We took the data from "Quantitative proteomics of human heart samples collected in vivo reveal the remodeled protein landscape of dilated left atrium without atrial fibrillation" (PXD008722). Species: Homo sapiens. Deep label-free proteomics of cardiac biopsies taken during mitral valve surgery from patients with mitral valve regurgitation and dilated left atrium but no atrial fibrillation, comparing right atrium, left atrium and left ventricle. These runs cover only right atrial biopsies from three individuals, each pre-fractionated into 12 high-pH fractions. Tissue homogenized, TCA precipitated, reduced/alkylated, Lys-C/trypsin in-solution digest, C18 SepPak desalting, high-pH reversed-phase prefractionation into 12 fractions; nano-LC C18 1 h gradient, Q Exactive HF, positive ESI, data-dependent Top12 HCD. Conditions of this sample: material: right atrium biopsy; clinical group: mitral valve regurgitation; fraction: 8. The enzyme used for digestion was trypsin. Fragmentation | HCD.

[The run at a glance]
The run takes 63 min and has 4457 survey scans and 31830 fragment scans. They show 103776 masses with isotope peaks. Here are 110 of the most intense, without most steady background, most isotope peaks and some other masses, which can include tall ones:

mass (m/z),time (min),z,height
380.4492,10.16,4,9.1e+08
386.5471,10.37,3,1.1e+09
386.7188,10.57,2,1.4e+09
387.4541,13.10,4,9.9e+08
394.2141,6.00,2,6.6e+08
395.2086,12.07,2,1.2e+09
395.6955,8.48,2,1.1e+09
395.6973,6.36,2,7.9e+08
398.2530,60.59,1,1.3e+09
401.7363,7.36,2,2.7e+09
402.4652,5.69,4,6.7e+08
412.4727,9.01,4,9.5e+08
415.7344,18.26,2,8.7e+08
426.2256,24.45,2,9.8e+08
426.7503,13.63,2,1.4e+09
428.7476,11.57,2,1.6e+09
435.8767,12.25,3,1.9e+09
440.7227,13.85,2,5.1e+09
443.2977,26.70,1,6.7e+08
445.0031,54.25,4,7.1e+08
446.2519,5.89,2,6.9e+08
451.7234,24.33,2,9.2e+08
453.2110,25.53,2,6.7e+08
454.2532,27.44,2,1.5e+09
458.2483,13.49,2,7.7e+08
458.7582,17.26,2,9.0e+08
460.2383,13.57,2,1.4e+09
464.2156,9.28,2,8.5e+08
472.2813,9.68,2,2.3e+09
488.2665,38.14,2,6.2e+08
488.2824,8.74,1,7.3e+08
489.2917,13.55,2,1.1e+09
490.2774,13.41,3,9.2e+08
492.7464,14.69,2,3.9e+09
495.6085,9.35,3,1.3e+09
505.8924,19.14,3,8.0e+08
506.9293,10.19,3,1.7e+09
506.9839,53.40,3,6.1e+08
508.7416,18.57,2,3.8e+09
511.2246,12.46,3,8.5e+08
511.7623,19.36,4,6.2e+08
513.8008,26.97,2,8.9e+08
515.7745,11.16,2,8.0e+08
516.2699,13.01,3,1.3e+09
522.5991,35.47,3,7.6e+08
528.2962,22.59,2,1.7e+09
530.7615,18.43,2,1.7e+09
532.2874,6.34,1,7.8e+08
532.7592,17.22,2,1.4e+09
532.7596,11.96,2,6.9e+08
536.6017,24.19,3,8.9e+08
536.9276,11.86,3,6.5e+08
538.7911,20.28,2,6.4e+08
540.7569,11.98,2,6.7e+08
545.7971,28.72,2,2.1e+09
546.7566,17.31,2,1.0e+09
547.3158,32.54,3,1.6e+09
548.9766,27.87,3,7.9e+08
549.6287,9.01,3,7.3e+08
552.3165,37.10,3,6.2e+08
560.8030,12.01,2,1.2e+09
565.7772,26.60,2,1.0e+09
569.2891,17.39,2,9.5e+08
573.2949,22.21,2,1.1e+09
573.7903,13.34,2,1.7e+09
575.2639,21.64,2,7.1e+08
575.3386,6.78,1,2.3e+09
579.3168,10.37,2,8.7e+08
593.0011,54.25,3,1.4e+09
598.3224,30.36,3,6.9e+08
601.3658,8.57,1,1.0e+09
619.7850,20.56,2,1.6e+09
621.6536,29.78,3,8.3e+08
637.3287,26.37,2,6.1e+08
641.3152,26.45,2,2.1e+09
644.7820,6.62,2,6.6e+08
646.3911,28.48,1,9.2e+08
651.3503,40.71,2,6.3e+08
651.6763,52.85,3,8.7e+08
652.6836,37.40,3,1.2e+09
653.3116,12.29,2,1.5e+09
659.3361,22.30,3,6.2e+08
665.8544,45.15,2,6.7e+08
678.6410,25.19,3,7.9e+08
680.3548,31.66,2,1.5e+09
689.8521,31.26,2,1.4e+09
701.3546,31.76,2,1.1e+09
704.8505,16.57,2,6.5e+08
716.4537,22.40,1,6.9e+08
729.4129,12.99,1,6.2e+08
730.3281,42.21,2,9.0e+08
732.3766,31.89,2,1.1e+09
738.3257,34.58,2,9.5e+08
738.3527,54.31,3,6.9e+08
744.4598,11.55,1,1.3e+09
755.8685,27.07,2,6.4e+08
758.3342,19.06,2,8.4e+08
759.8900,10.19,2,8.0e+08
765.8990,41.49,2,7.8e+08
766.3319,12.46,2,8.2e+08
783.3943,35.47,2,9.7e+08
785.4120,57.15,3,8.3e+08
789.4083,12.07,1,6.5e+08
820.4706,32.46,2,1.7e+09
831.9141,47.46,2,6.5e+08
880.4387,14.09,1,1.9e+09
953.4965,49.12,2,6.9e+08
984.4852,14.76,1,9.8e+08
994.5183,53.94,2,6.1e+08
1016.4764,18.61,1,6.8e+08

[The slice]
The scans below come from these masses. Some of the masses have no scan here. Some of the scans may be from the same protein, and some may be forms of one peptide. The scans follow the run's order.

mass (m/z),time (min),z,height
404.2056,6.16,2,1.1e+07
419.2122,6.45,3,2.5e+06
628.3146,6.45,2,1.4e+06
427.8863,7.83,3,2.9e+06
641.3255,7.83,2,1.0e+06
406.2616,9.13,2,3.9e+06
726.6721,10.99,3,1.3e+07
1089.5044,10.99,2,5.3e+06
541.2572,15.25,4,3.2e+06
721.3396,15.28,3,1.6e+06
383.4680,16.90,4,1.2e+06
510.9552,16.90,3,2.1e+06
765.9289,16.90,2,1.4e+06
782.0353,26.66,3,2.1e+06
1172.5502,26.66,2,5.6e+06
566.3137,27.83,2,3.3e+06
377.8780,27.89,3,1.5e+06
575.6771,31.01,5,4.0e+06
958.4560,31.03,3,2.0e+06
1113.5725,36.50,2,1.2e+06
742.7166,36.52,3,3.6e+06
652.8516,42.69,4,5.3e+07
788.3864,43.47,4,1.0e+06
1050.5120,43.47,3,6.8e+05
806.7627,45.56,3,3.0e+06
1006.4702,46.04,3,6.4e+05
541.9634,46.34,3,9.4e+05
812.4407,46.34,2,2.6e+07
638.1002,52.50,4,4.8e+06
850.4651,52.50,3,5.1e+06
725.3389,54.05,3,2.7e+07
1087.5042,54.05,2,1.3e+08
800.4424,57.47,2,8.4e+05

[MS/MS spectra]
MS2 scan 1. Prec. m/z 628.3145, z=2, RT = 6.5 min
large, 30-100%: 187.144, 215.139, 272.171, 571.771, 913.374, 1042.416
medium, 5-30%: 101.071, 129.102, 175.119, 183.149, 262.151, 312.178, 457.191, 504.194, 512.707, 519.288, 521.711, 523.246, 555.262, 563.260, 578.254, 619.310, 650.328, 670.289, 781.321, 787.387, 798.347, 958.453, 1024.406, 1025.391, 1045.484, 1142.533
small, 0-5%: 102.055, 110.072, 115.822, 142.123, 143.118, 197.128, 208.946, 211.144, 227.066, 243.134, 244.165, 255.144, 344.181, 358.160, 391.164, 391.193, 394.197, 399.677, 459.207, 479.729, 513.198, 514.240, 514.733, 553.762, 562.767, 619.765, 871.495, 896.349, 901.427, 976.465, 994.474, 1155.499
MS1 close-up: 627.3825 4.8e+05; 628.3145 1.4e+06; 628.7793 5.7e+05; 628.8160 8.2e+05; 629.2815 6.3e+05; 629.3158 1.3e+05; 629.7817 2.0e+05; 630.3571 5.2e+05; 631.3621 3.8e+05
Top candidate: LPSGNHMKESR
Confidence: 99%
From: Cell surface glycoprotein MUC18 (MCAM, P43121)
What each peak is: 175.119 -> y1 | 262.151 -> y2 | 391.193 -> y3 | 519.288 -> y4 | 650.328 -> y5 | 787.387 -> y6 | 394.197 -> y6++ | 901.427 -> y7 | 958.453 -> y8 | 479.729 -> y8++ | 1045.484 -> y9 | 523.246 -> y9++ | 1142.533 -> y10 | 571.771 -> y10++ | 211.144 -> b2 | 994.474 -> b9 | 514.240 -> y9-H2O++ | 514.733 -> y9-NH3++ | 562.767 -> y10-H2O++ | 563.260 -> y10-NH3++ | 976.465 -> b9-H2O | 183.149 -> a2 | 619.310 -> prec-H2O++ | 102.055 -> Imm-E | 110.072 -> Imm-H

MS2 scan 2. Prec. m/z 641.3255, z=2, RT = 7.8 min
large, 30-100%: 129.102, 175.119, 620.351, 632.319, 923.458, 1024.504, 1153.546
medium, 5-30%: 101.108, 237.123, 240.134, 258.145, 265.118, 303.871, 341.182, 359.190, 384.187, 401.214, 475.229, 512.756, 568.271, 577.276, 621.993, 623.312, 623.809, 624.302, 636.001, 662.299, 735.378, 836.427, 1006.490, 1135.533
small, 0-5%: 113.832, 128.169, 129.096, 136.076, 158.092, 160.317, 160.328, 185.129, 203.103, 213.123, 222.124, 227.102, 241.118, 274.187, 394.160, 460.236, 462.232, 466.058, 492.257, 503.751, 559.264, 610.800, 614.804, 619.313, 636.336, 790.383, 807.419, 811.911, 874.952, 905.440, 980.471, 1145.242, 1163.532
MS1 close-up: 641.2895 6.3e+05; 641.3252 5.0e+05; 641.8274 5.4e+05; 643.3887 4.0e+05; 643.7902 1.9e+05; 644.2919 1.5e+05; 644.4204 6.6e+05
Top candidate: KETSTDKW[+31.9898]VR
Confidence: 90%
From: Titin (TTN, Q8WZ42)
What each peak is: 175.119 -> y1 | 274.187 -> y2 | 492.257 -> y3 | 620.351 -> y4 | 735.378 -> y5 | 836.427 -> y6 | 923.458 -> y7 | 462.232 -> y7++ | 1024.504 -> y8 | 512.756 -> y8++ | 1153.546 -> y9 | 577.276 -> y9++ | 258.145 -> b2 | 359.190 -> b3 | 662.299 -> b6 | 158.092 -> y1-NH3 | 475.229 -> y3-NH3 | 905.440 -> y7-H2O | 1006.490 -> y8-H2O | 503.751 -> y8-H2O++ | 1135.533 -> y9-H2O | 568.271 -> y9-H2O++ | 240.134 -> b2-H2O | 241.118 -> b2-NH3 | 341.182 -> b3-H2O | 101.108 -> a1 | 632.319 -> prec-H2O++

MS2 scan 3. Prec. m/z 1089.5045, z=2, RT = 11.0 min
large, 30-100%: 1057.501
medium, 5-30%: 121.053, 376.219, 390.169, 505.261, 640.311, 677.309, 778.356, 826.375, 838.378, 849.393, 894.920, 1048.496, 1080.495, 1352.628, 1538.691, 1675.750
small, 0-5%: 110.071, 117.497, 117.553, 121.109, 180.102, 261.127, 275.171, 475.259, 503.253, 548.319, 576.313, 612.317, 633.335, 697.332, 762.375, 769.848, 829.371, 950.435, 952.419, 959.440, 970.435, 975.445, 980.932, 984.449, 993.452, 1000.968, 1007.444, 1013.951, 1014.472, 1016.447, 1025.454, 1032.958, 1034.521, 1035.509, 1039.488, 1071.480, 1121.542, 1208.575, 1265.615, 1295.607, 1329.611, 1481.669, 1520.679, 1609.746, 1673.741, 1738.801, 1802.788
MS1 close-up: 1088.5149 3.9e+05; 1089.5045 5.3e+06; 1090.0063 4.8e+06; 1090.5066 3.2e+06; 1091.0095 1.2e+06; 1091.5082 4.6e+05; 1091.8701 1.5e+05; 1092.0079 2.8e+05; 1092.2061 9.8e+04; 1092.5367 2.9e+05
Top candidate: LM[+15.9949]ELHGEGSSSGKATGDETGAK
Confidence: 99%
From: Small ribosomal subunit protein eS1 (RPS3A, P61247)
What each peak is: 275.171 -> y3 | 376.219 -> y4 | 505.261 -> y5 | 677.309 -> y7 | 778.356 -> y8 | 849.393 -> y9 | 1121.542 -> y12 | 1208.575 -> y13 | 1295.607 -> y14 | 1352.628 -> y15 | 1481.669 -> y16 | 1538.691 -> y17 | 769.848 -> y17++ | 1675.750 -> y18 | 838.378 -> y18++ | 894.920 -> y19++ | 959.440 -> y20++ | 1032.958 -> y21++ | 261.127 -> b2 | 390.169 -> b3 | 503.253 -> b4 | 640.311 -> b5 | 697.332 -> b6 | 826.375 -> b7 | 970.435 -> b9 | 1329.611 -> b13 | 1673.741 -> b17 | 1802.788 -> b18 | 952.419 -> b19++ | 980.932 -> b20++ | 1016.447 -> b21++ | 1520.679 -> y17-H2O | 829.371 -> y18-H2O++ | 950.435 -> y20-H2O++ | 576.313 -> b5-CH4SO | 633.335 -> b6-CH4SO | 762.375 -> b7-CH4SO | 1265.615 -> b13-CH4SO | 1609.746 -> b17-CH4SO | 1007.444 -> b21-H2O++ | 475.259 -> a4 | 612.317 -> a5 | 1057.501 -> prec-CH4SO++ | 1080.495 -> prec-H2O++ | 110.071 -> Imm-H

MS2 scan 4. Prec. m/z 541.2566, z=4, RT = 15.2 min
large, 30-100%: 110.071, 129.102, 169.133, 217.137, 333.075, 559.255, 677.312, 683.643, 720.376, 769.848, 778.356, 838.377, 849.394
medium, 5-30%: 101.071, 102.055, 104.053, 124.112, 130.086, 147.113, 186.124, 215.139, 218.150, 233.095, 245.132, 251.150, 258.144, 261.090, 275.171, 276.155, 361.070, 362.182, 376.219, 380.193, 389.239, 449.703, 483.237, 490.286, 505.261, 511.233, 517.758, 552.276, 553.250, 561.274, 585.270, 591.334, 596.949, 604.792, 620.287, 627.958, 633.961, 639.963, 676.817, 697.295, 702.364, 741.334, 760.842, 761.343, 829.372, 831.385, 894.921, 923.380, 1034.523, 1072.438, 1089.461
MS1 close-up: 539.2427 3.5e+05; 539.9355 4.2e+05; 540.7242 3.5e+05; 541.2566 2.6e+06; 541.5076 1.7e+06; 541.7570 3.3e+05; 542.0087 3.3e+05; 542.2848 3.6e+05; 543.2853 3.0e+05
Compared with scan 3, the neutral mass is about 16.00 Da lighter. Shared peaks include scan 3's y4, y5, y7, y8, y9, y17++, y18++ and y19++. Moved by the same mass: scan 3's b2 to 245.132.
Top candidate: LMELHGEGSSSGKATGDETGAK
Confidence: 99%
From: Small ribosomal subunit protein eS1 (RPS3A, P61247)
What each peak is: 147.113 -> y1 | 218.150 -> y2 | 275.171 -> y3 | 376.219 -> y4 | 505.261 -> y5 | 620.287 -> y6 | 677.312 -> y7 | 778.356 -> y8 | 849.394 -> y9 | 517.758 -> y11++ | 561.274 -> y12++ | 604.792 -> y13++ | 676.817 -> y15++ | 741.334 -> y16++ | 769.848 -> y17++ | 838.377 -> y18++ | 559.255 -> y18+++ | 894.921 -> y19++ | 596.949 -> y19+++ | 639.963 -> y20+++ | 683.643 -> y21+++ | 245.132 -> b2 | 829.372 -> b17++ | 553.250 -> b17+++ | 129.102 -> y1-H2O | 130.086 -> y1-NH3 | 258.144 -> y3-NH3 | 831.385 -> y9-H2O | 760.842 -> y17-H2O++ | 217.137 -> a2 | 186.124 -> internal GK | 233.095 -> internal ME-CO | 251.150 -> internal LH | 261.090 -> internal ME | 362.182 -> internal ELH-H2O | 380.193 -> internal ELH | 511.233 -> internal MELH | 102.055 -> Imm-E | 104.053 -> Imm-M | 110.071 -> Imm-H | 761.343 -> y17-H2O++ isotope

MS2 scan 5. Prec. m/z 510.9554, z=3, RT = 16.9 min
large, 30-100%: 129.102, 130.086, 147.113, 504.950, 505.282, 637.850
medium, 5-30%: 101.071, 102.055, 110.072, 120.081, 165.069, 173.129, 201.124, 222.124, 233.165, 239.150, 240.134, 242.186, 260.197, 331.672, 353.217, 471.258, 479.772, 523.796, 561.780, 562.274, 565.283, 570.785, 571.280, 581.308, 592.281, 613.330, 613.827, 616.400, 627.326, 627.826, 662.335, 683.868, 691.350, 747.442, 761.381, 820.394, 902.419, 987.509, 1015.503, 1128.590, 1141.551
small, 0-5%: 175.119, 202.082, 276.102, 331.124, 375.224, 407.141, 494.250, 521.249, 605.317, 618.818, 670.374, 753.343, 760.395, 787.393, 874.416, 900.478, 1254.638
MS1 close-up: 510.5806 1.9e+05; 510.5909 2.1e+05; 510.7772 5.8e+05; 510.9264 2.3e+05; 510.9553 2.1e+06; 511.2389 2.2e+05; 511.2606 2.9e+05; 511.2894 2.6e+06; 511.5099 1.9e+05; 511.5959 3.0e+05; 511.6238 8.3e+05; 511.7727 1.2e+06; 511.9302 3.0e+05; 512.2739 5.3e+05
Top candidate: QKIDGTERETILK
Confidence: 90%
From: Prolow-density lipoprotein receptor-related protein 1 (LRP1, Q07954) (or a close relative)
What each peak is: 147.113 -> y1 | 260.197 -> y2 | 523.796 -> y9++ | 581.308 -> y10++ | 637.850 -> y11++ | 129.102 -> y1-H2O | 130.086 -> y1-NH3 | 242.186 -> y2-H2O | 239.150 -> b2-H2O | 240.134 -> b2-NH3 | 120.081 -> b2-H2O++ | 353.217 -> b3-NH3 | 1141.551 -> b10-NH3 | 570.785 -> b10-H2O++ | 571.280 -> b10-NH3++ | 1254.638 -> b11-NH3 | 627.326 -> b11-H2O++ | 683.868 -> b12-H2O++ | 101.071 -> a1 | 504.950 -> prec-H2O+++ | 505.282 -> prec-NH3+++ | 102.055 -> Imm-E | 627.826 -> b11-H2O++ isotope
Apparently also in the isolation window: M[+15.9949]QMLKLDK [z=2] - 276.102 -> b2 | 375.224 -> y3 | 407.141 -> b3 | 616.400 -> y5 | 747.442 -> y6

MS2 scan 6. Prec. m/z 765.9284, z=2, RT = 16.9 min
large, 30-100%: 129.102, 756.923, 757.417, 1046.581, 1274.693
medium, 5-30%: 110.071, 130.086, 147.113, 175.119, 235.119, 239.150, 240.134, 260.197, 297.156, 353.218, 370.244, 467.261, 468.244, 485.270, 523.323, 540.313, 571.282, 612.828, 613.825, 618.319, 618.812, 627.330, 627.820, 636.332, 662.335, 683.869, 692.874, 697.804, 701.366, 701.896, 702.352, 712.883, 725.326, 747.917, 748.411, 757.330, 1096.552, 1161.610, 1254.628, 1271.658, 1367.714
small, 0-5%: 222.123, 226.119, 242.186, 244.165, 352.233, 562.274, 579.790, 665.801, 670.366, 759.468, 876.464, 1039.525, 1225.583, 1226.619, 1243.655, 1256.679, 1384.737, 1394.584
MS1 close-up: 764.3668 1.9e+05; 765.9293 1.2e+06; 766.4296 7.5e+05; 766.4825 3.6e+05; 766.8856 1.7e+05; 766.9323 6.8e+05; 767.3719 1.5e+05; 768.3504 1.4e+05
Top candidate: QKIDGTERETILK
Confidence: 99%
From: Prolow-density lipoprotein receptor-related protein 1 (LRP1, Q07954) (or a close relative)
What each peak is: 147.113 -> y1 | 260.197 -> y2 | 759.468 -> y6 | 1046.581 -> y9 | 1161.610 -> y10 | 1274.693 -> y11 | 701.896 -> y12++ | 370.244 -> b3 | 485.270 -> b4 | 579.790 -> b10++ | 1271.658 -> b11 | 636.332 -> b11++ | 1384.737 -> b12 | 692.874 -> b12++ | 129.102 -> y1-H2O | 130.086 -> y1-NH3 | 242.186 -> y2-H2O | 1256.679 -> y11-H2O | 239.150 -> b2-H2O | 240.134 -> b2-NH3 | 352.233 -> b3-H2O | 353.218 -> b3-NH3 | 467.261 -> b4-H2O | 468.244 -> b4-NH3 | 571.282 -> b10-NH3++ | 1254.628 -> b11-NH3 | 627.330 -> b11-H2O++ | 627.820 -> b11-NH3++ | 1367.714 -> b12-NH3 | 683.869 -> b12-H2O++ | 1243.655 -> a11 | 756.923 -> prec-H2O++ | 757.417 -> prec-NH3++

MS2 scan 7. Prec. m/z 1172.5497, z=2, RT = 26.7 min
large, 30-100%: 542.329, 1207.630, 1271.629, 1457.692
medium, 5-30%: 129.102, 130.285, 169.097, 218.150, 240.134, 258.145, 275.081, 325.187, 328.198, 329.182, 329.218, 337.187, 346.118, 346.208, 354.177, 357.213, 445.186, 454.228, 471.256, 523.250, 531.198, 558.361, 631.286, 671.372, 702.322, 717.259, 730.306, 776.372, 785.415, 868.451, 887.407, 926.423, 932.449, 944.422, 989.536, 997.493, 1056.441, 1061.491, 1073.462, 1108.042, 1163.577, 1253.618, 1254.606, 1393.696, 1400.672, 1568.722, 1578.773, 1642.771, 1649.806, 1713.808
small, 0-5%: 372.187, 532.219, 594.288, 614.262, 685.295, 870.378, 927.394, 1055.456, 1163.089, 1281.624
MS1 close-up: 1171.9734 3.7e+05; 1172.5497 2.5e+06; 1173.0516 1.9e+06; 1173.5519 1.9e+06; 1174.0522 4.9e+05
Top candidate: VSAVNC[+57.0215]AGQGEPIEM[+15.9949]NEPVQAK
Confidence: 99%
From: Titin (TTN, Q8WZ42)
What each peak is: 218.150 -> y2 | 346.208 -> y3 | 542.329 -> y5 | 671.372 -> y6 | 785.415 -> y7 | 932.449 -> y8 | 1061.491 -> y9 | 1271.629 -> y11 | 1400.672 -> y12 | 1457.692 -> y13 | 1642.771 -> y15 | 1713.808 -> y16 | 258.145 -> b3 | 357.213 -> b4 | 471.256 -> b5 | 631.286 -> b6 | 702.322 -> b7 | 887.407 -> b9 | 944.422 -> b10 | 1073.462 -> b11 | 129.102 -> y1-H2O | 328.198 -> y3-H2O | 329.182 -> y3-NH3 | 868.451 -> y8-CH4SO | 997.493 -> y9-CH4SO | 1207.630 -> y11-CH4SO | 1253.618 -> y11-H2O | 1254.606 -> y11-NH3 | 1393.696 -> y13-CH4SO | 1568.722 -> y14-NH3 | 1578.773 -> y15-CH4SO | 1649.806 -> y16-CH4SO | 169.097 -> b2-H2O | 240.134 -> b3-H2O | 454.228 -> b5-NH3 | 614.262 -> b6-NH3 | 685.295 -> b7-NH3 | 870.378 -> b9-NH3 | 927.394 -> b10-NH3 | 1055.456 -> b11-H2O | 1056.441 -> b11-NH3 | 329.218 -> a4 | 275.081 -> internal NC[+57.0215] | 325.187 -> internal PVQ | 346.118 -> internal NC[+57.0215]A | 372.187 -> internal SAVN | 445.186 -> internal AVNC[+57.0215] | 730.306 -> internal PIEM[+15.9949]NE

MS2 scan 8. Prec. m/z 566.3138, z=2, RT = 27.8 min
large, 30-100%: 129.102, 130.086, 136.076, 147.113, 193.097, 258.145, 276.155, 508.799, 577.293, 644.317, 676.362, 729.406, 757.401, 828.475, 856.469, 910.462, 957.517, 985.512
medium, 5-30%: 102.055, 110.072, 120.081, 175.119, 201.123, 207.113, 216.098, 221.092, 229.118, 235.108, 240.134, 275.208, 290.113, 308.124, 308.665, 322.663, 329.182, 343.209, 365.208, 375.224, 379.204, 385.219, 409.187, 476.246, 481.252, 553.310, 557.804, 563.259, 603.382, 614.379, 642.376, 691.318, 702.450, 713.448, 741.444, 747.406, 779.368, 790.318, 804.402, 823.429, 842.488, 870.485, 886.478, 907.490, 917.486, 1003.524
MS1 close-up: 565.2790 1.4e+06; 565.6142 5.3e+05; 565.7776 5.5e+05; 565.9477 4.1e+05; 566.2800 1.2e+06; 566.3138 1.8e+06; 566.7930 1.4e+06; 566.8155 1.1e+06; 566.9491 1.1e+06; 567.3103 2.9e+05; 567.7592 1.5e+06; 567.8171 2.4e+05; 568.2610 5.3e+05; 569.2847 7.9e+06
Top candidate: DIRVC[+57.0215]LVEK
Confidence: 99%
From: Electron transfer flavoprotein-ubiquinone oxidoreductase, mitochondrial (ETFDH, Q16134)
What each peak is: 147.113 -> y1 | 276.155 -> y2 | 375.224 -> y3 | 747.406 -> y6 | 508.799 -> y8++ | 229.118 -> b2 | 385.219 -> b3 | 644.317 -> b5 | 322.663 -> b5++ | 757.401 -> b6 | 379.204 -> b6++ | 856.469 -> b7 | 985.512 -> b8 | 129.102 -> y1-H2O | 130.086 -> y1-NH3 | 258.145 -> y2-H2O | 886.478 -> y7-NH3 | 201.123 -> a2 | 729.406 -> a6 | 828.475 -> a7 | 957.517 -> a8 | 557.804 -> prec-NH3++ | 102.055 -> Imm-E
Apparently also in the isolation window: TNLLQVC[+57.0215]ER [z=2] - 175.119 -> y1 | 216.098 -> b2 | 329.182 -> b3 | 563.259 -> y4 | 691.318 -> y5 | 804.402 -> y6 | 917.486 -> y7

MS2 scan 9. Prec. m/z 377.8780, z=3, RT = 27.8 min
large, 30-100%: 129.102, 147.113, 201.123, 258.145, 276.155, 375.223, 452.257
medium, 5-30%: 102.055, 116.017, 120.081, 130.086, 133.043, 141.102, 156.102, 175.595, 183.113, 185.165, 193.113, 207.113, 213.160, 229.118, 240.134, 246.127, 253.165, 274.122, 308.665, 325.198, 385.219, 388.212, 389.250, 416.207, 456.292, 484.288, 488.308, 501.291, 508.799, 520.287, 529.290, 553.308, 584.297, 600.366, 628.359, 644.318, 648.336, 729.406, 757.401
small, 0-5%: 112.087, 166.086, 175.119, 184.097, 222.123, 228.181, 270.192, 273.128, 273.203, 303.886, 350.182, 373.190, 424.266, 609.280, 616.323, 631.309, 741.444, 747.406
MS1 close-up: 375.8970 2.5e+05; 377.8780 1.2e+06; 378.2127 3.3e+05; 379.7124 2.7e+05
The same neutral mass as scan 8, at another charge and at about the same time. Shared peaks include that scan's b3, b5, b6, y1, y2, y3, y6 and y8++.
Top candidate: DIRVC[+57.0215]LVEK
Confidence: 99%
From: Electron transfer flavoprotein-ubiquinone oxidoreductase, mitochondrial (ETFDH, Q16134)
What each peak is: 147.113 -> y1 | 276.155 -> y2 | 375.223 -> y3 | 488.308 -> y4 | 648.336 -> y5 | 747.406 -> y6 | 452.257 -> y7++ | 508.799 -> y8++ | 229.118 -> b2 | 385.219 -> b3 | 193.113 -> b3++ | 484.288 -> b4 | 644.318 -> b5 | 757.401 -> b6 | 129.102 -> y1-H2O | 130.086 -> y1-NH3 | 258.145 -> y2-H2O | 631.309 -> y5-NH3 | 201.123 -> a2 | 456.292 -> a4 | 616.323 -> a5 | 729.406 -> a6 | 185.165 -> internal LV-CO | 213.160 -> internal LV | 246.127 -> internal C[+57.0215]L-CO | 270.192 -> internal IR | 274.122 -> internal C[+57.0215]L | 373.190 -> internal VC[+57.0215]L | 416.207 -> internal RVC[+57.0215] | 529.290 -> internal IRVC[+57.0215] | 102.055 -> Imm-E | 112.087 -> Imm-R-NH3 | 133.043 -> Imm-C(cam)

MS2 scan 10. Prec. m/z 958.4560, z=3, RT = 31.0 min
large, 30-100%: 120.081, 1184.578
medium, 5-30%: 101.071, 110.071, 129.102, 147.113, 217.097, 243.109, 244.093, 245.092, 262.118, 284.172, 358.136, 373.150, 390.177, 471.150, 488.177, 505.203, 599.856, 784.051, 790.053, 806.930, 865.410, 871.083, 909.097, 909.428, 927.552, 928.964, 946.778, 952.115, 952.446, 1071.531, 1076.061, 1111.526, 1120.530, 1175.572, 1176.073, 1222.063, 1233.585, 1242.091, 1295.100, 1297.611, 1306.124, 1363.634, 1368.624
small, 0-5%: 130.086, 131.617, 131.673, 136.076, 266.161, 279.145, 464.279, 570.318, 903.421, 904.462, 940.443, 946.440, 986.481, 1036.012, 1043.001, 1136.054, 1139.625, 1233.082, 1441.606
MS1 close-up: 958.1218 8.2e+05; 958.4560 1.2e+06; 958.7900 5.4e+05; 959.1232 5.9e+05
Top candidate: FNQDPEAVDEDRSTEPDRLQVFHK isolated at M+1
Confidence: 99%
From: Arginyl-tRNA--protein transferase 1 (ATE1, O95260)
What each peak is: 147.113 -> y1 | 284.172 -> y2 | 927.552 -> y7 | 464.279 -> y7++ | 1139.625 -> y9 | 570.318 -> y9++ | 806.930 -> y13++ | 928.964 -> y15++ | 986.481 -> y16++ | 1036.012 -> y17++ | 1071.531 -> y18++ | 1136.054 -> y19++ | 1184.578 -> y20++ | 1242.091 -> y21++ | 1306.124 -> y22++ | 871.083 -> y22+++ | 909.097 -> y23+++ | 262.118 -> b2 | 390.177 -> b3 | 505.203 -> b4 | 1295.100 -> b22++ | 1363.634 -> b23++ | 129.102 -> y1-H2O | 130.086 -> y1-NH3 | 266.161 -> y2-H2O | 1175.572 -> y20-H2O++ | 1176.073 -> y20-NH3++ | 1233.082 -> y21-H2O++ | 1233.585 -> y21-NH3++ | 1297.611 -> y22-NH3++ | 245.092 -> b2-NH3 | 373.150 -> b3-NH3 | 488.177 -> b4-NH3 | 952.115 -> prec-H2O+++ | 952.446 -> prec-NH3+++ | 243.109 -> internal NQ | 244.093 -> internal QD | 358.136 -> internal NQD | 101.071 -> Imm-Q | 110.071 -> Imm-H | 120.081 -> Imm-F | 909.428 -> y23+++ isotope

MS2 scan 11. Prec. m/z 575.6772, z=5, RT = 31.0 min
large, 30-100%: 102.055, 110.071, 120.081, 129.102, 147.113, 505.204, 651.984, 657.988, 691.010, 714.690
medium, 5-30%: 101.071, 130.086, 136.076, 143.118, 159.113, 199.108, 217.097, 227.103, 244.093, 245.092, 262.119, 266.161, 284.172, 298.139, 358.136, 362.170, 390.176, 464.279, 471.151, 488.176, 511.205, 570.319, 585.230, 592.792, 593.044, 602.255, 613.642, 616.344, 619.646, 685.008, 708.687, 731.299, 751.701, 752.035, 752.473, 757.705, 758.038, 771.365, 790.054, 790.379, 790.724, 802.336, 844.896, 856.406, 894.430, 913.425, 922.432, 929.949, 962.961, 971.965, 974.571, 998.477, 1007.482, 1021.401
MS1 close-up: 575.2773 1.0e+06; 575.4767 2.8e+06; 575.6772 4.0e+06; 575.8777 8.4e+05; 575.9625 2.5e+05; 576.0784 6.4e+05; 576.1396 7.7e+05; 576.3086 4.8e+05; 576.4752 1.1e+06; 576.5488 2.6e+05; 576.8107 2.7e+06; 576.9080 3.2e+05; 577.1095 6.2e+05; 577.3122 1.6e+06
Top candidate: FNQDPEAVDEDRSTEPDRLQVFHK isolated at M+2
Confidence: 99%
From: Arginyl-tRNA--protein transferase 1 (ATE1, O95260)
What each peak is: 147.113 -> y1 | 284.172 -> y2 | 464.279 -> y7++ | 570.319 -> y9++ | 619.646 -> y15+++ | 657.988 -> y16+++ | 691.010 -> y17+++ | 714.690 -> y18+++ | 757.705 -> y19+++ | 790.054 -> y20+++ | 262.119 -> b2 | 390.176 -> b3 | 505.204 -> b4 | 602.255 -> b5 | 731.299 -> b6 | 802.336 -> b7 | 129.102 -> y1-H2O | 130.086 -> y1-NH3 | 266.161 -> y2-H2O | 245.092 -> b2-NH3 | 488.176 -> b4-NH3 | 585.230 -> b5-NH3 | 199.108 -> internal PE-CO | 227.103 -> internal PE | 244.093 -> internal QD | 298.139 -> internal PEA | 358.136 -> internal NQD | 101.071 -> Imm-Q | 102.055 -> Imm-E | 110.071 -> Imm-H | 120.081 -> Imm-F | 758.038 -> y19+++ isotope

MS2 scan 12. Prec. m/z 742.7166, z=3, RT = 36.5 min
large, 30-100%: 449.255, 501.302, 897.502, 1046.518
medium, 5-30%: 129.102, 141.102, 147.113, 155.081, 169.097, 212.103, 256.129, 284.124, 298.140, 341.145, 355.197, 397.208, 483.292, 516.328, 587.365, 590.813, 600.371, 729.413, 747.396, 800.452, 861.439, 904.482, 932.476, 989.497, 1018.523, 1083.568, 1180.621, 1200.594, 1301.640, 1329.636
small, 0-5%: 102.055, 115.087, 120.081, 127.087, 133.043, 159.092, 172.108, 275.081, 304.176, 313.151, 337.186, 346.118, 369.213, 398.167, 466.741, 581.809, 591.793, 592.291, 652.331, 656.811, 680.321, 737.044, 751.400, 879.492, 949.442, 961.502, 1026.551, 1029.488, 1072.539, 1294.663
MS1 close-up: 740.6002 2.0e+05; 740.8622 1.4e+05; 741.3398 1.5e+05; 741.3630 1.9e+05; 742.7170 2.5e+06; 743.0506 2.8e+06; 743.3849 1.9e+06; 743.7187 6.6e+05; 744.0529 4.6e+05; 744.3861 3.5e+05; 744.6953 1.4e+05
Top candidate: FRVLAC[+57.0215]NAGGPGEPAEVPGTVK
Confidence: 99%
From: Titin (TTN, Q8WZ42)
What each peak is: 147.113 -> y1 | 501.302 -> y5 | 600.371 -> y6 | 729.413 -> y7 | 800.452 -> y8 | 897.502 -> y9 | 449.255 -> y9++ | 1026.551 -> y10 | 1083.568 -> y11 | 1180.621 -> y12 | 590.813 -> y12++ | 1294.663 -> y14 | 304.176 -> b2 | 516.328 -> b4 | 587.365 -> b5 | 747.396 -> b6 | 861.439 -> b7 | 932.476 -> b8 | 466.741 -> b8++ | 989.497 -> b9 | 1046.518 -> b10 | 1200.594 -> b12 | 1329.636 -> b13 | 129.102 -> y1-H2O | 483.292 -> y5-H2O | 879.492 -> y9-H2O | 581.809 -> y12-H2O++ | 1029.488 -> b10-NH3 | 591.793 -> b12-H2O++ | 592.291 -> b12-NH3++ | 656.811 -> b13-NH3++ | 904.482 -> a8 | 961.502 -> a9 | 1018.523 -> a10 | 1301.640 -> a13 | 737.044 -> prec-NH3+++ | 127.087 -> internal GP-CO | 141.102 -> internal PA-CO | 155.081 -> internal GP | 169.097 -> internal PA | 212.103 -> internal GGP | 256.129 -> internal PGT | 275.081 -> internal C[+57.0215]N | 284.124 -> internal PGE | 298.140 -> internal EPA | 341.145 -> internal GPGE | 346.118 -> internal AC[+57.0215]N | 355.197 -> internal VPGT | 397.208 -> internal PAEV | 102.055 -> Imm-E | 120.081 -> Imm-F | 133.043 -> Imm-C(cam)

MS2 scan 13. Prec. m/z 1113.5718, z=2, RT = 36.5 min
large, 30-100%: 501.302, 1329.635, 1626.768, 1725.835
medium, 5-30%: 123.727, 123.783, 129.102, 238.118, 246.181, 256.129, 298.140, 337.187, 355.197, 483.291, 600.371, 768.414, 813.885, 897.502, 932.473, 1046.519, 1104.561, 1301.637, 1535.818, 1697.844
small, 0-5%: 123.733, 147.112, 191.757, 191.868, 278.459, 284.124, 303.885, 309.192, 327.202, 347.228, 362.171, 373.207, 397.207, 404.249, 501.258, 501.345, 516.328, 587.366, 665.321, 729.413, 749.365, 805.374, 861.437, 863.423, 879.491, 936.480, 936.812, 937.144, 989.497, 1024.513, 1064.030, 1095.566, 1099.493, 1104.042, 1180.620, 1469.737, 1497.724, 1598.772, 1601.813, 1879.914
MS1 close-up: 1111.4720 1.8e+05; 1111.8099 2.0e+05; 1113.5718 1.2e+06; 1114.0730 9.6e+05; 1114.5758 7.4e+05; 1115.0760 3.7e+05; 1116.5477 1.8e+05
The same neutral mass as scan 12, in a different charge state and at about the same time. The peaks in common include scan 12's b10, b13, y1, y5, y6, y7, y9 and y12.
Top candidate: FRVLAC[+57.0215]NAGGPGEPAEVPGTVK
Confidence: 99%
From: Titin (TTN, Q8WZ42)
What each peak is: 147.112 -> y1 | 246.181 -> y2 | 347.228 -> y3 | 404.249 -> y4 | 501.302 -> y5 | 600.371 -> y6 | 729.413 -> y7 | 897.502 -> y9 | 1180.620 -> y12 | 516.328 -> b4 | 587.366 -> b5 | 861.437 -> b7 | 932.473 -> b8 | 989.497 -> b9 | 1046.519 -> b10 | 1329.635 -> b13 | 665.321 -> b13++ | 1497.724 -> b15 | 749.365 -> b15++ | 1626.768 -> b16 | 813.885 -> b16++ | 1725.835 -> b17 | 863.423 -> b17++ | 1879.914 -> b19 | 129.102 -> y1-H2O | 483.291 -> y5-H2O | 879.491 -> y9-H2O | 805.374 -> b16-NH3++ | 1301.637 -> a13 | 1469.737 -> a15 | 1598.772 -> a16 | 1697.844 -> a17 | 1104.561 -> prec-H2O++ | 238.118 -> internal PGT-H2O | 256.129 -> internal PGT | 284.124 -> internal PGE | 298.140 -> internal EPA | 355.197 -> internal VPGT | 397.207 -> internal PAEV

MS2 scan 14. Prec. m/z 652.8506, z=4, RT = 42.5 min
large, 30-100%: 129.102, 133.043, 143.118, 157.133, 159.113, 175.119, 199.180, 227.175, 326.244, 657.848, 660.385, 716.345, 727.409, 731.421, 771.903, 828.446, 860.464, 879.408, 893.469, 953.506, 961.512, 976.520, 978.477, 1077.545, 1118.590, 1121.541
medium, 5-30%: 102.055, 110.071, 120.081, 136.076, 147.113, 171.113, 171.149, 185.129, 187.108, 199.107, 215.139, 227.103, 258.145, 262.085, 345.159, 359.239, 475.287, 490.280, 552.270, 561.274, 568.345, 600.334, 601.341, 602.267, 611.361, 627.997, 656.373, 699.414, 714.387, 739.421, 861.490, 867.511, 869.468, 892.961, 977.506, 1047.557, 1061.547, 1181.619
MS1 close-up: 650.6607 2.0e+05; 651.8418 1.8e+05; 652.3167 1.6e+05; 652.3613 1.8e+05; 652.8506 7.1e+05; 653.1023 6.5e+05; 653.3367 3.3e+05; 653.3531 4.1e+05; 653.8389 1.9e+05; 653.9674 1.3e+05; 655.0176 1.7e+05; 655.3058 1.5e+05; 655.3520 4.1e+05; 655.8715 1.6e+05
Top candidate: AVDRLTAPELDIDANFKQTHVVR
Confidence: 99%
From: Titin (TTN, Q8WZ42)
What each peak is: 175.119 -> y1 | 611.361 -> y5 | 739.421 -> y6 | 867.511 -> y7 | 600.334 -> y10++ | 657.848 -> y11++ | 714.387 -> y12++ | 771.903 -> y13++ | 828.446 -> y14++ | 892.961 -> y15++ | 627.997 -> y16+++ | 171.113 -> b2 | 656.373 -> b6 | 727.409 -> b7 | 953.506 -> b9 | 1181.619 -> b11 | 143.118 -> a2 | 258.145 -> a3 | 699.414 -> a7 | 102.055 -> Imm-E | 110.071 -> Imm-H | 120.081 -> Imm-F
Apparently also in the isolation window: AIC[+57.0215]TEAGLMALR [z=2] - 185.129 -> b2 | 345.159 -> b3 | 359.239 -> y3 | 490.280 -> y4 | 660.385 -> y6 | 731.421 -> y7 | 860.464 -> y8 | 961.512 -> y9 | 1121.541 -> y10

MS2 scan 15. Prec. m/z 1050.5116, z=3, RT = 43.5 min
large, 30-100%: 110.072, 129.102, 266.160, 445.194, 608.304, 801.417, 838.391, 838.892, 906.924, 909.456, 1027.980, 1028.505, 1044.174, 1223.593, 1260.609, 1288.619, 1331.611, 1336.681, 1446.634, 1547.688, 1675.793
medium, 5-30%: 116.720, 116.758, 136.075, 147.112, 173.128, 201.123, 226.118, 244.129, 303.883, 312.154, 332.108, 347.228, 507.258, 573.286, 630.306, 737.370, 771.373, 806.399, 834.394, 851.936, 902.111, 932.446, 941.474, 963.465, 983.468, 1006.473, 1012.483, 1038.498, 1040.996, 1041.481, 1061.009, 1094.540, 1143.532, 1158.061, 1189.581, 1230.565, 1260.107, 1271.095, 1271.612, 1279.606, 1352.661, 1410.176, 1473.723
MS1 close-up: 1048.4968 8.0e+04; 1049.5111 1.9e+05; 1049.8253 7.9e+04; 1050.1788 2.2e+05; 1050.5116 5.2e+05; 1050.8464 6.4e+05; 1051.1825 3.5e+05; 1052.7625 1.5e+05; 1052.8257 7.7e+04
Top candidate: LSEDKGGFFLEIHKTDTSDSGLYTC[+57.0215]TVK isolated at M+1
Confidence: 99%
From: Titin (TTN, Q8WZ42)
What each peak is: 147.112 -> y1 | 347.228 -> y3 | 507.258 -> y4 | 608.304 -> y5 | 771.373 -> y6 | 941.474 -> y8 | 1028.505 -> y9 | 1143.532 -> y10 | 1230.565 -> y11 | 1331.611 -> y12 | 1446.634 -> y13 | 1547.688 -> y14 | 1675.793 -> y15 | 838.391 -> y15++ | 906.924 -> y16++ | 963.465 -> y17++ | 1027.980 -> y18++ | 1158.061 -> y20++ | 1260.107 -> y22++ | 1288.619 -> y23++ | 1352.661 -> y24++ | 1410.176 -> y25++ | 983.468 -> y26+++ | 1012.483 -> y27+++ | 201.123 -> b2 | 445.194 -> b4 | 573.286 -> b5 | 630.306 -> b6 | 834.394 -> b8 | 1094.540 -> b10 | 1223.593 -> b11 | 1336.681 -> b12 | 1473.723 -> b13 | 737.370 -> b13++ | 801.417 -> b14++ | 851.936 -> b15++ | 909.456 -> b16++ | 1061.009 -> b19++ | 1189.581 -> b22++ | 1271.095 -> b23++ | 129.102 -> y1-H2O | 1279.606 -> y23-H2O++ | 312.154 -> b3-H2O | 173.128 -> a2 | 806.399 -> a8 | 1044.174 -> prec-H2O+++ | 244.129 -> internal DK | 266.160 -> internal HK | 332.108 -> internal SED | 110.072 -> Imm-H | 136.075 -> Imm-Y | 838.892 -> y15++ isotope | 1260.609 -> y22++ isotope

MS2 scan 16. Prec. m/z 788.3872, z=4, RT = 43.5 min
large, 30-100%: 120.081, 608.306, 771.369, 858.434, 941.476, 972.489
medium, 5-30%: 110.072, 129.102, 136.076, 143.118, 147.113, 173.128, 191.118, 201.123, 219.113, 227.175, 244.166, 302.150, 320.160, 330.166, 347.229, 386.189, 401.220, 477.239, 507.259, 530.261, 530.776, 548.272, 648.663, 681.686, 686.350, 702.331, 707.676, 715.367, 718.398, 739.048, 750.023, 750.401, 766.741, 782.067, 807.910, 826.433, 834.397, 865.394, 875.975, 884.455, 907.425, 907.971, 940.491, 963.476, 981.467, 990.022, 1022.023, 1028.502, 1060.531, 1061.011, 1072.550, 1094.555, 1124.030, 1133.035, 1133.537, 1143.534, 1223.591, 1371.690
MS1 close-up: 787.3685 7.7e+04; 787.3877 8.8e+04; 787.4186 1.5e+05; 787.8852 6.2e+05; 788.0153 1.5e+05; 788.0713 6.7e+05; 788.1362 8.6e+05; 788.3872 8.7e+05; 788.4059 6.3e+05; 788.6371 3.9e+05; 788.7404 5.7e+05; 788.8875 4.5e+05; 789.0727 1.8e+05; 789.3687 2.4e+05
Top candidate: LSEDKGGFFLEIHKTDTSDSGLYTC[+57.0215]TVK isolated at M+2
Confidence: 99%
From: Titin (TTN, Q8WZ42)
What each peak is: 147.113 -> y1 | 347.229 -> y3 | 507.259 -> y4 | 608.306 -> y5 | 771.369 -> y6 | 386.189 -> y6++ | 884.455 -> y7 | 941.476 -> y8 | 1028.502 -> y9 | 1143.534 -> y10 | 963.476 -> y17++ | 201.123 -> b2 | 330.166 -> b3 | 834.397 -> b8 | 981.467 -> b9 | 1094.555 -> b10 | 1223.591 -> b11 | 1061.011 -> b19++ | 707.676 -> b19+++ | 1133.035 -> b21++ | 129.102 -> y1-H2O | 1124.030 -> b21-H2O++ | 173.128 -> a2 | 110.072 -> Imm-H | 120.081 -> Imm-F | 136.076 -> Imm-Y | 1133.537 -> b21++ isotope

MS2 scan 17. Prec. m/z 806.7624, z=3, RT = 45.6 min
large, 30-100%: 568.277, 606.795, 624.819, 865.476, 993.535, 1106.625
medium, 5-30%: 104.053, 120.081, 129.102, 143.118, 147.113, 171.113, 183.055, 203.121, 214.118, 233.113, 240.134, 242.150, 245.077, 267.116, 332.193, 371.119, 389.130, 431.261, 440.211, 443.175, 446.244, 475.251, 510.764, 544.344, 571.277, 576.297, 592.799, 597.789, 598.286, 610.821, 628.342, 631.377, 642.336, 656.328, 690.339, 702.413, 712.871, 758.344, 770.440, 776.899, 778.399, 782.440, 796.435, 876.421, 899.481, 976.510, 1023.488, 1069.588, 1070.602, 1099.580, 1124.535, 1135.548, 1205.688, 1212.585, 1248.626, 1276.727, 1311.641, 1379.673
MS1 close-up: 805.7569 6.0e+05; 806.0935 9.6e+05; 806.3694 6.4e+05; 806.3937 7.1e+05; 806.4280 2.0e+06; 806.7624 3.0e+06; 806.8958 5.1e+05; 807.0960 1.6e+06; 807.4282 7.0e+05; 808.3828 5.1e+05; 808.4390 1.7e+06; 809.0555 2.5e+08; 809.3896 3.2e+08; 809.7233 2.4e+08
Top candidate: KQQKDPSEEAAVLQYASLVGQK isolated at M+1
Confidence: 99%
From: Arginyl-tRNA--protein transferase 1 (ATE1, O95260)
What each peak is: 147.113 -> y1 | 332.193 -> y3 | 431.261 -> y4 | 544.344 -> y5 | 631.377 -> y6 | 702.413 -> y7 | 865.476 -> y8 | 993.535 -> y9 | 1106.625 -> y10 | 1205.688 -> y11 | 1276.727 -> y12 | 628.342 -> b5 | 571.277 -> b10++ | 1212.585 -> b11 | 606.795 -> b11++ | 1311.641 -> b12 | 656.328 -> b12++ | 712.871 -> b13++ | 776.899 -> b14++ | 129.102 -> y1-H2O | 976.510 -> y9-NH3 | 240.134 -> b2-NH3 | 120.081 -> b2-H2O++ | 597.789 -> b11-H2O++ | 598.286 -> b11-NH3++ | 143.118 -> internal AV-CO | 171.113 -> internal AV | 242.150 -> internal LQ | 443.175 -> internal PSEE

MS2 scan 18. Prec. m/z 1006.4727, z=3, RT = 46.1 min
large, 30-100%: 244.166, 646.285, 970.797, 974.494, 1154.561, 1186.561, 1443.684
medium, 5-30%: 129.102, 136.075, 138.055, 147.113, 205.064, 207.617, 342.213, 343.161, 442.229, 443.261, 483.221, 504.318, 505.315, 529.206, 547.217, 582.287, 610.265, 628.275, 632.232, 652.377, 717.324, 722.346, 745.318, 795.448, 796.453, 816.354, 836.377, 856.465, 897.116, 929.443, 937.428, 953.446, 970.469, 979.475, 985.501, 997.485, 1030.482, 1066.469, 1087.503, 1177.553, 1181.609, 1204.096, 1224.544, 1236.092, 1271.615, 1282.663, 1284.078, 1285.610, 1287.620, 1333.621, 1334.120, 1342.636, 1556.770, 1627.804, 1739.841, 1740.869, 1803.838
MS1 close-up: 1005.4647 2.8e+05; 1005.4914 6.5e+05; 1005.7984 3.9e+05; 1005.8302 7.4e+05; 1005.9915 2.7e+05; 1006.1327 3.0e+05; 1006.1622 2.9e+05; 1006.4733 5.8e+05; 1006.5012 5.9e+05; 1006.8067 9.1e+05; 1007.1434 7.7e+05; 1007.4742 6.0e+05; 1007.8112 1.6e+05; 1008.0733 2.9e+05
Top candidate: M[+15.9949]GPSSAVPGDSM[+15.9949]QLAITGGNEEGFFTTRK
Confidence: 98%
From: Isoform C of Fibulin-1 (FBLN1, P23142-4)
What each peak is: 147.113 -> y1 | 652.377 -> y5 | 856.465 -> y7 | 985.501 -> y8 | 1285.610 -> y11 | 1342.636 -> y12 | 1443.684 -> y13 | 722.346 -> y13++ | 1556.770 -> y14 | 1627.804 -> y15 | 1186.561 -> y22++ | 1236.092 -> y23++ | 1271.615 -> y24++ | 205.064 -> b2 | 547.217 -> b6 | 646.285 -> b7 | 129.102 -> y1-H2O | 1154.561 -> y22-CH4SO++ | 1177.553 -> y22-H2O++ | 1204.096 -> y23-CH4SO++ | 483.221 -> b6-CH4SO | 529.206 -> b6-H2O | 582.287 -> b7-CH4SO | 628.275 -> b7-H2O | 343.161 -> internal PSSA | 442.229 -> internal PSSAV | 632.232 -> internal PGDSM[+15.9949]Q

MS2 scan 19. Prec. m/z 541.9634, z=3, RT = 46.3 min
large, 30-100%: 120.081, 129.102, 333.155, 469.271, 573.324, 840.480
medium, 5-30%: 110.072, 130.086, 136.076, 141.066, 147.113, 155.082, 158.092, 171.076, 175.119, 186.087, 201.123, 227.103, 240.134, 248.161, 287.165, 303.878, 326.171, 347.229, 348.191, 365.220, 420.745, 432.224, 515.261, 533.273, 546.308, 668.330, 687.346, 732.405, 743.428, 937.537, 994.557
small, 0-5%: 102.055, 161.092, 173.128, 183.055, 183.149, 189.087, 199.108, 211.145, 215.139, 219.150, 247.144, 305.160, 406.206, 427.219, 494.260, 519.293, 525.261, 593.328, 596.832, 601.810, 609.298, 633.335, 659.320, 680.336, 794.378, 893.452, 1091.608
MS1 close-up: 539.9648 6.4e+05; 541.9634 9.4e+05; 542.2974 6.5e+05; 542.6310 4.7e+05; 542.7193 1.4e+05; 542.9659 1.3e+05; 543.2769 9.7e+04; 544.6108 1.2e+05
Top candidate: NAFVTPGPPGIPEVTK
Confidence: 99%
From: Titin (TTN, Q8WZ42)
What each peak is: 147.113 -> y1 | 248.161 -> y2 | 347.229 -> y3 | 573.324 -> y5 | 287.165 -> y5++ | 743.428 -> y7 | 840.480 -> y8 | 420.745 -> y8++ | 937.537 -> y9 | 469.271 -> y9++ | 994.557 -> y10 | 1091.608 -> y11 | 546.308 -> y11++ | 596.832 -> y12++ | 186.087 -> b2 | 333.155 -> b3 | 432.224 -> b4 | 533.273 -> b5 | 687.346 -> b7 | 129.102 -> y1-H2O | 130.086 -> y1-NH3 | 515.261 -> b5-H2O | 158.092 -> a2 | 305.160 -> a3 | 155.082 -> internal PG | 173.128 -> internal VT-CO | 183.149 -> internal IP-CO | 199.108 -> internal TP | 201.123 -> internal VT | 211.145 -> internal IP | 219.150 -> internal FV-CO | 227.103 -> internal PE | 247.144 -> internal FV | 326.171 -> internal PEV | 348.191 -> internal FVT | 365.220 -> internal PPGI | 406.206 -> internal PGPPG | 427.219 -> internal PEVT | 494.260 -> internal PGIPE | 519.293 -> internal PGPPGI | 593.328 -> internal PGIPEV | 102.055 -> Imm-E | 120.081 -> Imm-F

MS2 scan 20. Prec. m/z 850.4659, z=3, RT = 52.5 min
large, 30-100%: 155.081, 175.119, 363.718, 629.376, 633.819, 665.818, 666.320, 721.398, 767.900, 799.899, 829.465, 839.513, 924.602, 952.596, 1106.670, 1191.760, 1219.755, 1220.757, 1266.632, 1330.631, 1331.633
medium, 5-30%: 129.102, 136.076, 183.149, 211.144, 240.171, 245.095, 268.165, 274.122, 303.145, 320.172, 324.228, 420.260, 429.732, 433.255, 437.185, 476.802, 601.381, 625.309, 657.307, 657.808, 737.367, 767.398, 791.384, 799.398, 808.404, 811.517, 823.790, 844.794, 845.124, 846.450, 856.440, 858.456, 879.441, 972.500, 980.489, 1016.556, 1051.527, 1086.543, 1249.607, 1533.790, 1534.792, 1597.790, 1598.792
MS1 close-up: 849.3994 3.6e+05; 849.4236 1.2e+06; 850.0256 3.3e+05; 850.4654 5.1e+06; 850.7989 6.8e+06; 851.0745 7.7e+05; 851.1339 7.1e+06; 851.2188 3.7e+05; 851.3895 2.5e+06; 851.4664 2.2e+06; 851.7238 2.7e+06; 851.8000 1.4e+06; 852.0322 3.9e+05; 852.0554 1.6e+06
Top candidate: YRIPVPILPGLPM[+15.9949]NNHGNYIVR
Confidence: 99%
From: Electron transfer flavoprotein-ubiquinone oxidoreductase, mitochondrial (ETFDH, Q16134)
What each peak is: 175.119 -> y1 | 721.398 -> y6 | 858.456 -> y7 | 429.732 -> y7++ | 972.500 -> y8 | 1086.543 -> y9 | 1330.631 -> y11 | 665.818 -> y11++ | 1597.790 -> y14 | 799.398 -> y14++ | 320.172 -> b2 | 433.255 -> b3 | 629.376 -> b5 | 363.718 -> b6++ | 839.513 -> b7 | 420.260 -> b7++ | 952.596 -> b8 | 476.802 -> b8++ | 1106.670 -> b10 | 1219.755 -> b11 | 1266.632 -> y11-CH4SO | 633.819 -> y11-CH4SO++ | 657.307 -> y11-NH3++ | 1533.790 -> y14-CH4SO | 767.398 -> y14-CH4SO++ | 303.145 -> b2-NH3 | 601.381 -> b11-H2O++ | 811.517 -> a7 | 924.602 -> a8 | 1191.760 -> a11 | 844.794 -> prec-NH3+++ | 155.081 -> internal PG | 183.149 -> internal IP-CO | 211.144 -> internal IP | 245.095 -> internal PM[+15.9949] | 268.165 -> internal LPG | 324.228 -> internal PIL | 136.076 -> Imm-Y | 657.808 -> y11-NH3++ isotope | 666.320 -> y11++ isotope | 767.900 -> y14-CH4SO++ isotope | 799.899 -> y14++ isotope | 845.124 -> prec-NH3+++ isotope | 1220.757 -> b11 isotope | 1331.633 -> y11 isotope | 1534.792 -> y14-CH4SO isotope | 1598.792 -> y14 isotope

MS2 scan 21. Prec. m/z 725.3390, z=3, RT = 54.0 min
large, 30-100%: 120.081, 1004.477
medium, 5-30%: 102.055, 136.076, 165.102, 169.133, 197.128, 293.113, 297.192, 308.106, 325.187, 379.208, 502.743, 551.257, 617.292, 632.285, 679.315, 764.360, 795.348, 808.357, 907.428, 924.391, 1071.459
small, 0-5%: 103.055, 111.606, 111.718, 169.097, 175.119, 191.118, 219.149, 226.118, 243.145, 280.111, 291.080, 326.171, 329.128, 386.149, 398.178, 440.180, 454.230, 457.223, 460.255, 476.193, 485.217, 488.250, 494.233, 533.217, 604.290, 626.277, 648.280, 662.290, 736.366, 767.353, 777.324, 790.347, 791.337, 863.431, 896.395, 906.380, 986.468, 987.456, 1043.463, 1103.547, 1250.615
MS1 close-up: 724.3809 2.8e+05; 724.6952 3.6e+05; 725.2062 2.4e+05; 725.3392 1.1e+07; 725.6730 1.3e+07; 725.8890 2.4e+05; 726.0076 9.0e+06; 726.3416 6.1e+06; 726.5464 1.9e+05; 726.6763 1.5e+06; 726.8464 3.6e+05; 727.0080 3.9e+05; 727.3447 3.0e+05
Top candidate: FC[+57.0215]PAGVYEFVPVEQGDGFR
Confidence: 99%
From: Electron transfer flavoprotein-ubiquinone oxidoreductase, mitochondrial (ETFDH, Q16134)
What each peak is: 175.119 -> y1 | 379.208 -> y3 | 494.233 -> y4 | 551.257 -> y5 | 679.315 -> y6 | 808.357 -> y7 | 907.428 -> y8 | 1004.477 -> y9 | 502.743 -> y9++ | 1103.547 -> y10 | 1250.615 -> y11 | 308.106 -> b2 | 476.193 -> b4 | 533.217 -> b5 | 632.285 -> b6 | 795.348 -> b7 | 924.391 -> b8 | 1071.459 -> b9 | 662.290 -> y6-NH3 | 790.347 -> y7-H2O | 791.337 -> y7-NH3 | 986.468 -> y9-H2O | 987.456 -> y9-NH3 | 617.292 -> y11-NH3++ | 906.380 -> b8-H2O | 280.111 -> a2 | 604.290 -> a6 | 767.353 -> a7 | 896.395 -> a8 | 1043.463 -> a9 | 169.097 -> internal PA | 169.133 -> internal VP-CO | 197.128 -> internal VP | 226.118 -> internal PAG | 293.113 -> internal YE | 325.187 -> internal PAGV | 326.171 -> internal PVE | 329.128 -> internal C[+57.0215]PA | 386.149 -> internal C[+57.0215]PAG | 440.180 -> internal YEF | 454.230 -> internal PVEQ | 488.250 -> internal PAGVY | 626.277 -> internal PVEQGD | 102.055 -> Imm-E | 120.081 -> Imm-F | 136.076 -> Imm-Y

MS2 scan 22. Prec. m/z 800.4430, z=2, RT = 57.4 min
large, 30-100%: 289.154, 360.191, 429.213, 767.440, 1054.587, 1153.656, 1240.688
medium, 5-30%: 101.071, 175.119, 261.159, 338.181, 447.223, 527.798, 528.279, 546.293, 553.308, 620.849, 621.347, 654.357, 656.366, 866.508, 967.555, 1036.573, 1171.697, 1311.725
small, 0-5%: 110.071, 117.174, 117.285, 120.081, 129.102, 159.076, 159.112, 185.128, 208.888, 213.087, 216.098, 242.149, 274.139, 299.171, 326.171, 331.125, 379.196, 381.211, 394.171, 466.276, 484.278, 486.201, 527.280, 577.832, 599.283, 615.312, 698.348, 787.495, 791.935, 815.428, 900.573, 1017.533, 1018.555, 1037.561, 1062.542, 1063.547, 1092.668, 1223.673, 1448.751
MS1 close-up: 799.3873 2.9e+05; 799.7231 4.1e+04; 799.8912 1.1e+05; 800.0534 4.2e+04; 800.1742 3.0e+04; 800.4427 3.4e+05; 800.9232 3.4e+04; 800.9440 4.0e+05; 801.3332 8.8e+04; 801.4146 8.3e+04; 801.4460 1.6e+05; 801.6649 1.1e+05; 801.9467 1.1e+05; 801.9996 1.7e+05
Top candidate: [+27.9949]-FLASVSTVLTSKYR
Confidence: 85%
From: Hemoglobin subunit alpha (HBA1, P69905) (or a close relative)
What each peak is: 175.119 -> y1 | 338.181 -> y2 | 466.276 -> y3 | 553.308 -> y4 | 654.357 -> y5 | 767.440 -> y6 | 866.508 -> y7 | 967.555 -> y8 | 484.278 -> y8++ | 1054.587 -> y9 | 527.798 -> y9++ | 1153.656 -> y10 | 1240.688 -> y11 | 620.849 -> y11++ | 1311.725 -> y12 | 656.366 -> y12++ | 289.154 -> b2 | 360.191 -> b3 | 447.223 -> b4 | 546.293 -> b5 | 1036.573 -> y9-H2O | 1037.561 -> y9-NH3 | 429.213 -> b4-H2O | 528.279 -> b5-H2O | 615.312 -> b6-H2O | 815.428 -> b8-H2O | 261.159 -> a2 | 159.076 -> internal AS | 185.128 -> internal LA | 274.139 -> internal SVS | 379.196 -> internal SKY | 120.081 -> Imm-F | 621.347 -> y11++ isotope

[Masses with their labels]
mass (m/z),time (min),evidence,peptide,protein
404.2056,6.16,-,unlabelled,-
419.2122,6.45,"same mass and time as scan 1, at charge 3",LPSGNHMKESR,MCAM
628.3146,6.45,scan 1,LPSGNHMKESR,MCAM
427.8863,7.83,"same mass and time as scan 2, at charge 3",KETSTDKW[+31.9898]VR,TTN
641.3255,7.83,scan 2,KETSTDKW[+31.9898]VR,TTN
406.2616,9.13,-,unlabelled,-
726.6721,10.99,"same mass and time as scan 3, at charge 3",LM[+15.9949]ELHGEGSSSGKATGDETGAK,RPS3A
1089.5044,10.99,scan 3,LM[+15.9949]ELHGEGSSSGKATGDETGAK,RPS3A
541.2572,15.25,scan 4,LMELHGEGSSSGKATGDETGAK,RPS3A
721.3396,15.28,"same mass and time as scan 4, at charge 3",LMELHGEGSSSGKATGDETGAK,RPS3A
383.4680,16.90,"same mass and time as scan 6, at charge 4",QKIDGTERETILK,LRP1 (or a close relative)
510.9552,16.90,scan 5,QKIDGTERETILK,LRP1 (or a close relative)
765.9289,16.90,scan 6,QKIDGTERETILK,LRP1 (or a close relative)
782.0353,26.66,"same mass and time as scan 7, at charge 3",VSAVNC[+57.0215]AGQGEPIEM[+15.9949]NEPVQAK,TTN
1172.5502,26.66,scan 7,VSAVNC[+57.0215]AGQGEPIEM[+15.9949]NEPVQAK,TTN
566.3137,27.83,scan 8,DIRVC[+57.0215]LVEK,ETFDH
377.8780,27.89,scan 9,DIRVC[+57.0215]LVEK,ETFDH
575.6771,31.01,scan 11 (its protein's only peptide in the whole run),FNQDPEAVDEDRSTEPDRLQVFHK isolated at M+2,ATE1 (rests on one peptide)
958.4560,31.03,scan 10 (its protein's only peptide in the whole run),FNQDPEAVDEDRSTEPDRLQVFHK isolated at M+1,ATE1 (rests on one peptide)
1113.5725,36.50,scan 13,FRVLAC[+57.0215]NAGGPGEPAEVPGTVK,TTN
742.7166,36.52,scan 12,FRVLAC[+57.0215]NAGGPGEPAEVPGTVK,TTN
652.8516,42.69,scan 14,AVDRLTAPELDIDANFKQTHVVR,TTN
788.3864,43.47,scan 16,LSEDKGGFFLEIHKTDTSDSGLYTC[+57.0215]TVK isolated at M+2,TTN
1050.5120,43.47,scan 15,LSEDKGGFFLEIHKTDTSDSGLYTC[+57.0215]TVK isolated at M+1,TTN
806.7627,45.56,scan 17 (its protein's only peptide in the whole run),KQQKDPSEEAAVLQYASLVGQK isolated at M+1,ATE1 (rests on one peptide)
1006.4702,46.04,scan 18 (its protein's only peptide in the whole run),M[+15.9949]GPSSAVPGDSM[+15.9949]QLAITGGNEEGFFTTRK,FBLN1 (rests on one peptide)
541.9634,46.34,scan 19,NAFVTPGPPGIPEVTK,TTN
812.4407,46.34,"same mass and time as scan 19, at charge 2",NAFVTPGPPGIPEVTK,TTN
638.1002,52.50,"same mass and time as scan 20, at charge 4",YRIPVPILPGLPM[+15.9949]NNHGNYIVR,ETFDH
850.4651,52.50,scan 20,YRIPVPILPGLPM[+15.9949]NNHGNYIVR,ETFDH
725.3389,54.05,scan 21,FC[+57.0215]PAGVYEFVPVEQGDGFR,ETFDH
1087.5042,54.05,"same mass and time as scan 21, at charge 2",FC[+57.0215]PAGVYEFVPVEQGDGFR,ETFDH
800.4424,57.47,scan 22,[+27.9949]-FLASVSTVLTSKYR,HBA1 (or a close relative)

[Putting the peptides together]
- Scans 2, 7, 12, 13, 14, 15, 16 and 19: 6 peptides of Titin (TTN, Q8WZ42). These scans cover residues 27988-28003, 28169-28190, 29275-29297, 31032-31053, 31296-31305 and 33827-33854 of its 34350 residues.
- Scans 8, 9, 20 and 21: 3 peptides of Electron transfer flavoprotein-ubiquinone oxidoreductase, mitochondrial (ETFDH, Q16134). These scans cover residues 97-105, 154-175 and 560-578 of its 617 residues.
- Scans 10, 11 and 17: 2 peptides of Arginyl-tRNA--protein transferase 1 (ATE1, O95260). These scans cover residues 453-476 and 487-508 of its 518 residues.